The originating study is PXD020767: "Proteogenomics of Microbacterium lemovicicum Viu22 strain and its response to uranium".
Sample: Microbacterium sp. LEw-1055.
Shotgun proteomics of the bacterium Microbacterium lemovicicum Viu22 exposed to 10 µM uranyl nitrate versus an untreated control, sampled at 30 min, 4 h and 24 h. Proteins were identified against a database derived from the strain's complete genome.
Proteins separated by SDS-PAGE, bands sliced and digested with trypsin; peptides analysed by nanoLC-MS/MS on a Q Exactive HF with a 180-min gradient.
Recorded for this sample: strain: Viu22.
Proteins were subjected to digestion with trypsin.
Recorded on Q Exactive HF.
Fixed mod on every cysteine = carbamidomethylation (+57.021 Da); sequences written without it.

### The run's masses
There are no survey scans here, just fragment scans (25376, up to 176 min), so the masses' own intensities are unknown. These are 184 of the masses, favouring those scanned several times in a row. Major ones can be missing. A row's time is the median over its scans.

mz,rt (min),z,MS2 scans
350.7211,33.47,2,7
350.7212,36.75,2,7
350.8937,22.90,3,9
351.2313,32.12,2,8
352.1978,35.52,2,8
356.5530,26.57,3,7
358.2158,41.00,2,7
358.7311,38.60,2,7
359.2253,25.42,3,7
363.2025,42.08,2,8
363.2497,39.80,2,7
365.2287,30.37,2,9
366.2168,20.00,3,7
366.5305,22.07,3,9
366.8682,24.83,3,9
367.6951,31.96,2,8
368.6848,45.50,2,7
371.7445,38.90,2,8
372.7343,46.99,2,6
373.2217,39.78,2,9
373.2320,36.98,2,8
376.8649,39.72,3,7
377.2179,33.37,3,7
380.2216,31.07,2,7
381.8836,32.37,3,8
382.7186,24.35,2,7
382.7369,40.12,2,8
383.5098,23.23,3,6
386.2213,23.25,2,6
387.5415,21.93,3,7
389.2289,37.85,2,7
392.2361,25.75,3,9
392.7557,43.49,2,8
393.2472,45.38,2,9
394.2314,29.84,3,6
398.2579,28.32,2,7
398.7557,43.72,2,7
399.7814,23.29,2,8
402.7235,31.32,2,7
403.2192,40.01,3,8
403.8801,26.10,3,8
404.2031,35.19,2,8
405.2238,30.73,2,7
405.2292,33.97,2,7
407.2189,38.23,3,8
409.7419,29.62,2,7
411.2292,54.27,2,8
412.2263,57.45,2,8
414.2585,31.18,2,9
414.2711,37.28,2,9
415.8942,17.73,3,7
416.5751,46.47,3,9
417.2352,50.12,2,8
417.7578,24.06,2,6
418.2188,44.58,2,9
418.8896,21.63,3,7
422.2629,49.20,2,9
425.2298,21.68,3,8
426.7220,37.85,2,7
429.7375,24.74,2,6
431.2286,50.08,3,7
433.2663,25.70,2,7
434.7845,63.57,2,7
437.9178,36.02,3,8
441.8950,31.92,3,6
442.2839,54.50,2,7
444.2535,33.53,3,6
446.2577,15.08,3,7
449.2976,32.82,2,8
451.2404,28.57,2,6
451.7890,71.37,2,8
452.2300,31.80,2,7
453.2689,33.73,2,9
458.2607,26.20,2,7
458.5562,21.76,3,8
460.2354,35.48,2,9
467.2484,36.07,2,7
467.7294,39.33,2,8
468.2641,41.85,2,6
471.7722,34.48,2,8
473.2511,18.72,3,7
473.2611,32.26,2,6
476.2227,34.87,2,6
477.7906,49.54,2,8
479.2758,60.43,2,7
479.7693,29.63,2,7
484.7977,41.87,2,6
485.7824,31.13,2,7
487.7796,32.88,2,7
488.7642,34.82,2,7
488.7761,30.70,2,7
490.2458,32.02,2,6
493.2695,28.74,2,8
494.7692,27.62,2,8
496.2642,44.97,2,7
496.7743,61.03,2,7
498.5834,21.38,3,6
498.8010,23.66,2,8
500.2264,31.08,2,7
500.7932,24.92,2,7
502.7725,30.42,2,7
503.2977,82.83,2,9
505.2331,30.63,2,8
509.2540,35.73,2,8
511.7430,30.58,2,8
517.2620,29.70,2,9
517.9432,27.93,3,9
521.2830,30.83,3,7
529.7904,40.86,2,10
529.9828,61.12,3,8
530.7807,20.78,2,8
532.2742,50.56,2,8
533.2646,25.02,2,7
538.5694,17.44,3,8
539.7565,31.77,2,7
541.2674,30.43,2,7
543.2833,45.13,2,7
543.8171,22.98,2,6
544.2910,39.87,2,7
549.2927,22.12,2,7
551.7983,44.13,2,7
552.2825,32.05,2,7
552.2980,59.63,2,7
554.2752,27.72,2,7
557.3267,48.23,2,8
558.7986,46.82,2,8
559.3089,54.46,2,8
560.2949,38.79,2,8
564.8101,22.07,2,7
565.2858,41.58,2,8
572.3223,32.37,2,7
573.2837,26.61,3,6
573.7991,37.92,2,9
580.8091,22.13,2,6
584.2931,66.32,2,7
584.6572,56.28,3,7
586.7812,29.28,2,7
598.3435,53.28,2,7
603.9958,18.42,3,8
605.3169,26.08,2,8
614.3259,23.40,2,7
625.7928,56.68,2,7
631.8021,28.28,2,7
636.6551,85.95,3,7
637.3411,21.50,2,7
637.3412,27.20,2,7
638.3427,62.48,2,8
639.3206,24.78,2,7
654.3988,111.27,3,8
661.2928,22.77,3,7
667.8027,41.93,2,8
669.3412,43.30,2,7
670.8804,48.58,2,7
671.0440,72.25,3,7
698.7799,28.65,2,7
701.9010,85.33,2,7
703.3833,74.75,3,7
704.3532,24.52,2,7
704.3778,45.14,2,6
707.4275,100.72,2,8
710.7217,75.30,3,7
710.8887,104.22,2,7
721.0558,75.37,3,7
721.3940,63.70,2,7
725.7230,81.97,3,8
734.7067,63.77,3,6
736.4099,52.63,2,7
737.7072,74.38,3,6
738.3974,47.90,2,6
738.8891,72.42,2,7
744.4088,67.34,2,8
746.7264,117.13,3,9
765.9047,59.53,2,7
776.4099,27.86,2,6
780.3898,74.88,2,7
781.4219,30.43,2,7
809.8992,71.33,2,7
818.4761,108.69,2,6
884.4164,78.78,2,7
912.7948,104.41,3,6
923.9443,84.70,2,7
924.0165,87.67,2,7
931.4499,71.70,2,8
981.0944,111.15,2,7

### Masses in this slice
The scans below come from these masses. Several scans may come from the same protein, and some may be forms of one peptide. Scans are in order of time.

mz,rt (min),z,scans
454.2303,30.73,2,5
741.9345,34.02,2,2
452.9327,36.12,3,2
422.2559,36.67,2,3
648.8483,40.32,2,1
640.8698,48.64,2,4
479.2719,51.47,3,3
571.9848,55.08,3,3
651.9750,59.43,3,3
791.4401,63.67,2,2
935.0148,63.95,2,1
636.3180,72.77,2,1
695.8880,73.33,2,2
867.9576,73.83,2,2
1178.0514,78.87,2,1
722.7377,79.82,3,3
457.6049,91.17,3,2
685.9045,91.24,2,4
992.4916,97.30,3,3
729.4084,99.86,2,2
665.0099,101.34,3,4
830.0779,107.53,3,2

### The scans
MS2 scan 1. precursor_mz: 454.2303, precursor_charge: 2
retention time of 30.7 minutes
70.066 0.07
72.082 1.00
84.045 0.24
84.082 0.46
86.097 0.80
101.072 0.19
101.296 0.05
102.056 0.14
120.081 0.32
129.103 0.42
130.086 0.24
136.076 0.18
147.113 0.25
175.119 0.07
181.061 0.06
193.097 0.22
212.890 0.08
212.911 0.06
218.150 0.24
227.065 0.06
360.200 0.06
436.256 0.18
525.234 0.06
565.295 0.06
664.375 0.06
Best hit: QDVEAFAK, high
Fragment annotation: Imm-V = 72.08, Imm-E-18 = 84.05, Imm-K-17 = 84.08, a(1) = 101.07, Imm-E = 102.06, Imm-F = 120.08, y(1)-18 = 129.10, y(1)-17 = 130.09, y(1) = 147.11, y(2) = 218.15, b(2)-17 = 227.07, y(4) = 436.26, b(5)-18 = 525.23, y(5) = 565.30

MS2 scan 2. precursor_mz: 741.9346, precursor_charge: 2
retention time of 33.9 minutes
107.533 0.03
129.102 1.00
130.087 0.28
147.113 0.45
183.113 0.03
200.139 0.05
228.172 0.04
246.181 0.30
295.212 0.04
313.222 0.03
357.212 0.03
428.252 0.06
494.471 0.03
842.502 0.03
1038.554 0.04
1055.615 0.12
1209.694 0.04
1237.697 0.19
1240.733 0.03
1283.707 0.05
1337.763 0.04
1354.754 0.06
Best hit: KALDNVRPTLEVK, high
Fragment annotation: y(1)-18 = 129.10, y(1)-17 = 130.09, y(1) = 147.11, b(2)-17 = 183.11, b(2) = 200.14, y(2)-18 = 228.17, y(2) = 246.18, b(3)-18 = 295.21, b(3) = 313.22, y(3)-18 = 357.21, b(4) = 428.25, y(7) = 842.50, y(9) = 1055.62, a(11) = 1209.69, b(11) = 1237.70, y(11) = 1283.71, y(12)-17 = 1337.76, y(12) = 1354.75

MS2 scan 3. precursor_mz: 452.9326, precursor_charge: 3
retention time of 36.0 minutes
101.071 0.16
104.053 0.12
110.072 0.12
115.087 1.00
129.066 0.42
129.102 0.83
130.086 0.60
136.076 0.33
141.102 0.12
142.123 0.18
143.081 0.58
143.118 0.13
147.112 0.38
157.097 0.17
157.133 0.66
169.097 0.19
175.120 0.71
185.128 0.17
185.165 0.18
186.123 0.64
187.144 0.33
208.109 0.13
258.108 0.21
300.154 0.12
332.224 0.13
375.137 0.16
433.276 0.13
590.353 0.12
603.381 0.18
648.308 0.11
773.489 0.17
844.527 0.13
Best hit: AAAGEIAAVGITGKK, high
Fragment annotation: internal AG-28 = 101.07, a(2) = 115.09, internal AG = 129.07, y(1)-18 = 129.10, y(1)-17 = 130.09, b(2) = 143.08, y(1) = 147.11, internal VG = 157.10, internal IA-28 = 157.13, internal IA = 185.13, a(3) = 186.12, internal AGE = 258.11, internal GEI = 300.15, y(3) = 332.22, y(4) = 433.28, y(6) = 603.38, y(8) = 773.49, y(9) = 844.53

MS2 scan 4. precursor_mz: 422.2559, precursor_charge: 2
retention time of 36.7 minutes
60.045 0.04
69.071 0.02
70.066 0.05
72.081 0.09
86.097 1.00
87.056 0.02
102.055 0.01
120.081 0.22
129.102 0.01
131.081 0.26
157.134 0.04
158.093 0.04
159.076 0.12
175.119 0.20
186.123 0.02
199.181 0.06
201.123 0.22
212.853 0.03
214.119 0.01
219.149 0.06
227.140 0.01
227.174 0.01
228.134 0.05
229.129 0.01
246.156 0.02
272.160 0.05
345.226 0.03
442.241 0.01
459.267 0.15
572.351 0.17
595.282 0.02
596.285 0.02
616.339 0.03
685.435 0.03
Best hit: SAILNVAR, high
Fragment annotation: a(1) = 60.05, Imm-V = 72.08, Imm-L/I = 86.10, Imm-N = 87.06, a(2) = 131.08, y(1)-17 = 158.09, b(2) = 159.08, y(1) = 175.12, internal NV-28 = 186.12, internal IL-28 = 199.18, internal NV = 214.12, internal IL = 227.17, internal LN = 228.13, y(2)-17 = 229.13, y(2) = 246.16, b(3) = 272.16, y(3) = 345.23, y(4)-17 = 442.24, y(4) = 459.27, y(5) = 572.35, y(6) = 685.44

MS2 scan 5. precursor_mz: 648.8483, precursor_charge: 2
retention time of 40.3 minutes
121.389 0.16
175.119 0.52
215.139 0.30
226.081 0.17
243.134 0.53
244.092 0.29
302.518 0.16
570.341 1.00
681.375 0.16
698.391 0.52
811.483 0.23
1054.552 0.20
Best hit: IENEIQPINAR, fairly high
Fragment annotation: y(1) = 175.12, a(2) = 215.14, internal EN-18 = 226.08, b(2) = 243.13, internal EN = 244.09, y(5) = 570.34, y(6)-17 = 681.38, y(6) = 698.39, y(7) = 811.48, y(9) = 1054.55

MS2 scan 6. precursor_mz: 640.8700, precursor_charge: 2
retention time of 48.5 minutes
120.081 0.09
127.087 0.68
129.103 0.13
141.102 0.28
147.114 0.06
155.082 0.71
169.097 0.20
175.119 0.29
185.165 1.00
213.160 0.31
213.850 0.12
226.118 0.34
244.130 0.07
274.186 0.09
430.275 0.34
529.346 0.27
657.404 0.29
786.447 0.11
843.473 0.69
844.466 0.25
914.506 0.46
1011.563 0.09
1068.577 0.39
Best hit: LVGPAGEQVGVVR, high
Fragment annotation: internal GP-28 = 127.09, internal PA-28 = 141.10, internal GP = 155.08, internal PA = 169.10, y(1) = 175.12, a(2) = 185.17, b(2) = 213.16, internal GPA = 226.12, y(2) = 274.19, y(4) = 430.28, y(5) = 529.35, y(6) = 657.40, y(7) = 786.45, y(8) = 843.47, y(9) = 914.51, y(10) = 1011.56, y(11) = 1068.58

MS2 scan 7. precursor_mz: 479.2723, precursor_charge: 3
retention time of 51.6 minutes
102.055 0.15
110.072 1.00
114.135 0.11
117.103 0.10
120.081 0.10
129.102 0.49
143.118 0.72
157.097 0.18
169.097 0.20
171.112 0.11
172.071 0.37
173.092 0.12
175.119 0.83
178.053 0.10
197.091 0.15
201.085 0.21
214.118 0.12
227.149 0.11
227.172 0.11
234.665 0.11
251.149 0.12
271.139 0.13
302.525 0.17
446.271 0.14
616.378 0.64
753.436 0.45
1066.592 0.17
Best hit: VNGVAELHSQLLR, high
Fragment annotation: Imm-E = 102.06, Imm-H = 110.07, internal GV-28 = 129.10, internal VA-28 = 143.12, internal GV = 157.10, internal VA = 171.11, internal NG = 172.07, internal AE-28 = 173.09, y(1) = 175.12, b(2)-17 = 197.09, internal AE = 201.09, b(2) = 214.12, internal LH = 251.15, b(3) = 271.14, y(5) = 616.38, y(6) = 753.44, y(9) = 1066.59

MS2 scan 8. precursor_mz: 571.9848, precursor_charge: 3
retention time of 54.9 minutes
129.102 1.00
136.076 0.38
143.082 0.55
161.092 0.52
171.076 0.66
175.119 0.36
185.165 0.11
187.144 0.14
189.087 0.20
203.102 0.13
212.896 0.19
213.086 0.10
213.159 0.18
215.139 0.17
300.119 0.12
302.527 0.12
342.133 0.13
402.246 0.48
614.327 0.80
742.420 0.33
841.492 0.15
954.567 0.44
Best hit: STEETLVLVKPDGVAR, fairly high
Fragment annotation: a(2) = 161.09, b(2)-18 = 171.08, y(1) = 175.12, internal LV-28 = 185.17, internal TL-28 = 187.14, b(2) = 189.09, internal PD = 213.09, internal LV = 213.16, internal TL = 215.14, b(3)-18 = 300.12, y(4) = 402.25, y(6) = 614.33, y(7) = 742.42, y(8) = 841.49, y(9) = 954.57

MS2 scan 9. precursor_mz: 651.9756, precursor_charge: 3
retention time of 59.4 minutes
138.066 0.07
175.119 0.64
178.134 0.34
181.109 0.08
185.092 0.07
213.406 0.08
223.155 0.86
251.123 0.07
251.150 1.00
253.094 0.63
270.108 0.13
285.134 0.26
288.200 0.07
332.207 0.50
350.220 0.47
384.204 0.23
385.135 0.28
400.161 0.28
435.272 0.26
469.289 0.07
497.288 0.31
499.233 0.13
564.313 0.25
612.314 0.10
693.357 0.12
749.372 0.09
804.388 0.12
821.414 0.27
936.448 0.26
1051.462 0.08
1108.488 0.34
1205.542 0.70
Best hit: HLVFHDPGDDQEEFLR, high
Fragment annotation: y(1) = 175.12, a(2) = 223.16, b(2) = 251.15, internal HD = 253.09, internal DPG = 270.11, internal FH = 285.13, y(2) = 288.20, b(3)-18 = 332.21, b(3) = 350.22, internal VFH = 384.20, internal DPGD = 385.14, internal FHD = 400.16, y(3) = 435.27, a(4) = 469.29, b(4) = 497.29, internal VFHD = 499.23, y(4) = 564.31, y(5) = 693.36, b(6) = 749.37, y(6)-17 = 804.39, y(6) = 821.41, y(7) = 936.45, y(8) = 1051.46, y(9) = 1108.49, y(10) = 1205.54

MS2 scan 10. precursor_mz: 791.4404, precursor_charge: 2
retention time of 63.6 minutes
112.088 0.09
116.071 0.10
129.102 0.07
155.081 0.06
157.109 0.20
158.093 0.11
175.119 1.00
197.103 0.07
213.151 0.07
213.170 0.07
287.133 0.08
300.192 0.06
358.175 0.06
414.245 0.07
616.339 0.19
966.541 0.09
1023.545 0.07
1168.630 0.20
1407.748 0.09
Best hit: RGVTPLAAAEGLAAER, fairly high
Fragment annotation: Imm-R-17 = 112.09, y(1)-18 = 157.11, y(1)-17 = 158.09, y(1) = 175.12, b(2)-17 = 197.10, y(2)-17 = 287.13, y(3)-17 = 358.18, b(4) = 414.25, y(6) = 616.34, b(10) = 966.54, b(11) = 1023.55, y(12) = 1168.63, b(15) = 1407.75

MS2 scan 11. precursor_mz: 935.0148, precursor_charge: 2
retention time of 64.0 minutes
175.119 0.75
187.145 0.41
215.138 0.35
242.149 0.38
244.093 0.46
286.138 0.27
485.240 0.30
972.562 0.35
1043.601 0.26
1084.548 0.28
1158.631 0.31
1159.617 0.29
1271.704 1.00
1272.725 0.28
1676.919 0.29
Best hit: LQNEILDASNGLGAAVKR, fairly high
Fragment annotation: y(1) = 175.12, b(2) = 242.15, internal NE = 244.09, b(4) = 485.24, y(10) = 972.56, y(11) = 1043.60, y(12) = 1158.63, y(13) = 1271.70, b(17)-18 = 1676.92

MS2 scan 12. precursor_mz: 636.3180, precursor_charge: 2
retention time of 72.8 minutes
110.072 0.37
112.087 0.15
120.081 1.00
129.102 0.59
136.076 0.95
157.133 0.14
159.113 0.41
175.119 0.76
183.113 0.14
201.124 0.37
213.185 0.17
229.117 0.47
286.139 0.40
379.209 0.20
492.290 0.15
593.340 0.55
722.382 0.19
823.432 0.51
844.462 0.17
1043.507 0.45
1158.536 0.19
Best hit: IDGYTETIFGR, high
Fragment annotation: Imm-R-17 = 112.09, Imm-F = 120.08, Imm-Y = 136.08, y(1) = 175.12, a(2) = 201.12, b(2) = 229.12, b(3) = 286.14, y(3) = 379.21, y(4) = 492.29, y(5) = 593.34, y(6) = 722.38, y(7) = 823.43, y(9) = 1043.51, y(10) = 1158.54

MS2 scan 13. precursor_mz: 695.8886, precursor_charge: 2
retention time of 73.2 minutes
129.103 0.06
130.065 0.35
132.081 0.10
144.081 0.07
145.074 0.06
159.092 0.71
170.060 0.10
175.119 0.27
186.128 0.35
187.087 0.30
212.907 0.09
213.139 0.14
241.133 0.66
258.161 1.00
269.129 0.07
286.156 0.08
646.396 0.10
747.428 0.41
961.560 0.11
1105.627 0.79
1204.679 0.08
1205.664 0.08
Best hit: WVGSTITGTVTLR, high
Fragment annotation: Imm-W = 159.09, y(1) = 175.12, a(2) = 258.16, b(2) = 286.16, y(6) = 646.40, y(7) = 747.43, y(9) = 961.56, y(11) = 1105.63, y(12) = 1204.68

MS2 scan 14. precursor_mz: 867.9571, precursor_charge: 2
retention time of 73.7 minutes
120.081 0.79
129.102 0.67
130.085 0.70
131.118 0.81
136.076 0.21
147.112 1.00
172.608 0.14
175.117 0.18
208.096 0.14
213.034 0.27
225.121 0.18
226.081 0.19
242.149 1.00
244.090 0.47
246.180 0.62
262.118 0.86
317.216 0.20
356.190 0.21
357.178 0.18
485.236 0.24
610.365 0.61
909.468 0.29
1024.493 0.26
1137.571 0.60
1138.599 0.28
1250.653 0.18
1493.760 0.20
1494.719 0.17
Against scan 11, the neutral mass is about 134.12 Da lighter. Shared peaks include scan 11's b(2) and b(4). Moved by the same mass: that scan's y(12) to 1024.49 (y(11) here), y(13) to 1137.57 (y(12) here).
Best hit: LQNEILDASNGLGAAVK plus a sodium ion in place of a proton (+21.982 Da), site not determined, fairly high
Fragment annotation: y(1)-18 = 129.10, y(1)-17 = 130.09, y(1) = 147.11, b(2)-17 = 225.12, internal NE-18 = 226.08, b(2) = 242.15, internal NE = 244.09, y(2) = 246.18, y(3) = 317.22, b(3) = 356.19, internal NEI = 357.18, b(4) = 485.24, y(11) = 1024.49, y(12) = 1137.57, y(13) = 1250.65, y(15) = 1493.76

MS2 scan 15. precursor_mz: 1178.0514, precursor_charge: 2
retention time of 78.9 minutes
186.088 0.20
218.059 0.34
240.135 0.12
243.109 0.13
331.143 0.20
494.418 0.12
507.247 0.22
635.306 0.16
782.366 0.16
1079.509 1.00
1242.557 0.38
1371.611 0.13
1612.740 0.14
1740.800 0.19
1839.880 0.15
Best hit: GQGCIVGAGALEYPAEFQGSSEK, high
Fragment annotation: b(2) = 186.09, internal GC = 218.06, b(3) = 243.11, internal GCI = 331.14, y(5) = 507.25, y(6) = 635.31, y(7) = 782.37, y(10) = 1079.51, y(11) = 1242.56, y(12) = 1371.61, y(15) = 1612.74, y(17) = 1740.80, y(18) = 1839.88

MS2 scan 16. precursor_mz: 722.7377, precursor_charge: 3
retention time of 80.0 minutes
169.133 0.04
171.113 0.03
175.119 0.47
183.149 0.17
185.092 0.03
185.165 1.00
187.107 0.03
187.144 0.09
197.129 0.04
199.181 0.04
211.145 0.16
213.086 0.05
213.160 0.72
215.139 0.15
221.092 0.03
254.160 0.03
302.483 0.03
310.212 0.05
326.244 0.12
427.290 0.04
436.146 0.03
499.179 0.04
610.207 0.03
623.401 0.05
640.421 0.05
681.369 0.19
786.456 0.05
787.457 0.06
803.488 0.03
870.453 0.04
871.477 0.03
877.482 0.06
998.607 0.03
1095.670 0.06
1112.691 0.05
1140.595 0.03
Best hit: VILTPDNGDEPIVYPVLRR, fairly high
Fragment annotation: internal PV-28 = 169.13, y(1) = 175.12, internal PI-28 = 183.15, internal PD-28 = 185.09, a(2) = 185.17, internal LT-28 = 187.14, internal PV = 197.13, internal PI = 211.15, internal PD = 213.09, b(2) = 213.16, internal LT = 215.14, internal PIV = 310.21, b(3) = 326.24, b(4) = 427.29, internal PDNGD = 499.18, y(5)-17 = 623.40, y(5) = 640.42, y(6)-17 = 786.46, y(6) = 803.49, y(15)^2 = 870.45, y(8)-17 = 998.61, y(9)-17 = 1095.67, y(9) = 1112.69

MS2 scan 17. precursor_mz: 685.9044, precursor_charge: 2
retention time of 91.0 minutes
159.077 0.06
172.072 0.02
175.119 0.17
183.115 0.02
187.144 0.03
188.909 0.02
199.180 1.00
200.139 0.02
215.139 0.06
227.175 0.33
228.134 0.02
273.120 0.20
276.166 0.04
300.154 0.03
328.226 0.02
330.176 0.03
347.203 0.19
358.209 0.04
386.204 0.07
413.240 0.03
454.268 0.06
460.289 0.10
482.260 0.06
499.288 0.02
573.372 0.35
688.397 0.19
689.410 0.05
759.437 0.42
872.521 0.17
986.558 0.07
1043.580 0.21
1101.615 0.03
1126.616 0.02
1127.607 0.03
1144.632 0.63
Best hit: IITGNLADLIATR, high
Fragment annotation: internal TG = 159.08, internal GN = 172.07, y(1) = 175.12, internal IT-28 = 187.14, a(2) = 199.18, internal NL-28 = 200.14, internal IT = 215.14, b(2) = 227.18, internal NL = 228.13, internal TGN = 273.12, y(2) = 276.17, internal LAD = 300.15, b(3) = 328.23, y(3)-17 = 330.18, y(3) = 347.20, internal ITGN = 386.20, internal LADL = 413.24, y(4) = 460.29, b(5)-17 = 482.26, b(5) = 499.29, y(5) = 573.37, y(6) = 688.40, y(7) = 759.44, y(8) = 872.52, y(9) = 986.56, y(10) = 1043.58, y(11)-18 = 1126.62, y(11)-17 = 1127.61, y(11) = 1144.63

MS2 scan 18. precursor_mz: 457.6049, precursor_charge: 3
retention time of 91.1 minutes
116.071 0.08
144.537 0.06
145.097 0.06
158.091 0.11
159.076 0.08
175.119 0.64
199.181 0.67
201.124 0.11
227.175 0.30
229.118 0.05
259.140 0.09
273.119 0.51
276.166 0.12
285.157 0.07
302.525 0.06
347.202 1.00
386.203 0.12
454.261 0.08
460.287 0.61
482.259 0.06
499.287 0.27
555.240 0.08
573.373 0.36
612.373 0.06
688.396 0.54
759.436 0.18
The same neutral mass as scan 17, in a different charge state and at about the same time. Recurring here: scan 17's b(5), y(1), y(2), y(3), y(4), y(5), y(6) and y(7).
Best hit: IITGNLADLIATR, high
Fragment annotation: y(1)-17 = 158.09, internal TG = 159.08, y(1) = 175.12, a(2) = 199.18, internal DL-28 = 201.12, b(2) = 227.18, internal DL = 229.12, y(2)-17 = 259.14, internal TGN = 273.12, y(2) = 276.17, internal GNL = 285.16, y(3) = 347.20, internal ITGN = 386.20, y(4) = 460.29, b(5)-17 = 482.26, b(5) = 499.29, y(5) = 573.37, b(6) = 612.37, y(6) = 688.40, y(7) = 759.44

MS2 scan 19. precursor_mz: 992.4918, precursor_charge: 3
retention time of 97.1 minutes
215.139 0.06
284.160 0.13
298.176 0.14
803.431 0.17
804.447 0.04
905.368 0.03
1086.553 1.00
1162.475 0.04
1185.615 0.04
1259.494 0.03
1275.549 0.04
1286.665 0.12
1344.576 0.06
Best hit: DGDSWTKDGEALSLTITVPADTATNIQR, fairly high
Fragment annotation: internal LT = 215.14, internal TVP = 298.18, y(7) = 803.43, b(8) = 905.37, y(10) = 1086.55, b(11) = 1162.48, y(11) = 1185.62, b(12) = 1275.55, y(12) = 1286.67, b(13)-18 = 1344.58

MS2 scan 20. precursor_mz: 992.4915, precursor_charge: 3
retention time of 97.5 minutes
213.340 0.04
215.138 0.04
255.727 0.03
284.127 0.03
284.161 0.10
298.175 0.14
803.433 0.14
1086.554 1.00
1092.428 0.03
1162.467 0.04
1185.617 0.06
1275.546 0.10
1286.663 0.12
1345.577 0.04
The same precursor as scan 19 and at about the same time. Shared peaks include scan 19's b(11), b(12), y(7), y(10), y(11) and y(12).
Best hit: DGDSWTKDGEALSLTITVPADTATNIQR, low
Fragment annotation: internal LT = 215.14, internal TVP = 298.18, y(7) = 803.43, y(10) = 1086.55, b(11) = 1162.47, y(11) = 1185.62, b(12) = 1275.55, y(12) = 1286.66

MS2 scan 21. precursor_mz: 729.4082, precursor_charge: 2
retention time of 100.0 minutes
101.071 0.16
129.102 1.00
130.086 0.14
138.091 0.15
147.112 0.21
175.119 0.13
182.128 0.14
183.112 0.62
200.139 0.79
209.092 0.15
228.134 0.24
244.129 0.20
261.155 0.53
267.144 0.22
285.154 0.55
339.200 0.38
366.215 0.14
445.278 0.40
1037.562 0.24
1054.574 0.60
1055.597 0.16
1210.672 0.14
Best hit: no peptide assigned

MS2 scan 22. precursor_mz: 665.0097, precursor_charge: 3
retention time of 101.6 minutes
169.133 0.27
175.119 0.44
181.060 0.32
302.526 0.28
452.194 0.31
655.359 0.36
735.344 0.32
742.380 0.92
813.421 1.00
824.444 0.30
Best hit: AAGHDISTLQSVASFFVSR, fairly high
Fragment annotation: y(1) = 175.12, b(5) = 452.19, y(5) = 655.36, b(8)-18 = 735.34, y(6) = 742.38, y(7) = 813.42

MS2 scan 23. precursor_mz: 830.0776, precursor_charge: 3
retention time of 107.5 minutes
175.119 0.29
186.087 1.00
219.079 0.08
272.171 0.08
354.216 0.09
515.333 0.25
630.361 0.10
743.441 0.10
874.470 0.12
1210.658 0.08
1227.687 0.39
Best hit: ANINSMLDSAEDPQKMLDQLVR, fairly high
Fragment annotation: y(1) = 175.12, b(2) = 186.09, internal SM = 219.08, internal PQK = 354.22, y(4) = 515.33, y(5) = 630.36, y(6) = 743.44, y(7) = 874.47, y(10)-17 = 1210.66, y(10) = 1227.69

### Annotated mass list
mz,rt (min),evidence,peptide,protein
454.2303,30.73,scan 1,QDVEAFAK,-
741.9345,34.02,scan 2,KALDNVRPTLEVK,rpsG
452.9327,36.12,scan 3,AAAGEIAAVGITGKK,-
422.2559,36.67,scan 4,SAILNVAR,"Alpha-1,4 glucan phosphorylase (A0A2T7WWS5)"
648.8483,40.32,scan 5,IENEIQPINAR,-
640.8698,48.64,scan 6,LVGPAGEQVGVVR,-
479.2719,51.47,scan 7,VNGVAELHSQLLR,"Alpha-1,4 glucan phosphorylase (A0A2T7WWS5)"
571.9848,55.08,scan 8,STEETLVLVKPDGVAR,-
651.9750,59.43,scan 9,HLVFHDPGDDQEEFLR,-
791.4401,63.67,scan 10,RGVTPLAAAEGLAAER,Leucine dehydrogenase (A0A4Y3QLJ8)
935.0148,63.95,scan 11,LQNEILDASNGLGAAVKR,rpsG
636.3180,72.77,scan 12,IDGYTETIFGR,-
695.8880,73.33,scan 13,WVGSTITGTVTLR,-
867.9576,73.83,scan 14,"LQNEILDASNGLGAAVK and a sodium ion in place of a proton (+21.982 Da), position not fixed by the fragments",rpsG
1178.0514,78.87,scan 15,GQGCIVGAGALEYPAEFQGSSEK,-
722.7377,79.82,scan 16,VILTPDNGDEPIVYPVLRR,-
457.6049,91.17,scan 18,IITGNLADLIATR,-
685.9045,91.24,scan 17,IITGNLADLIATR,-
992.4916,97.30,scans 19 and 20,DGDSWTKDGEALSLTITVPADTATNIQR,-
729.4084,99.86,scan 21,not assigned,-
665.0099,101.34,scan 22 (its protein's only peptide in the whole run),AAGHDISTLQSVASFFVSR,tal (rests on one peptide)
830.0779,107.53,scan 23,ANINSMLDSAEDPQKMLDQLVR,-

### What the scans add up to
- Scans 2, 11 and 14: 3 peptides of Small ribosomal subunit protein uS7 (rpsG, A0A2K2XT58, Microbacterium testaceum). These scans cover residues 64-76 and 120-137 of its 156 residues.
- Scans 4 and 7: 2 peptides of Alpha-1,4 glucan phosphorylase (DC432_02100, A0A2T7WWS5, Microbacterium testaceum). These scans cover residues 450-462 and 800-807 of its 831 residues.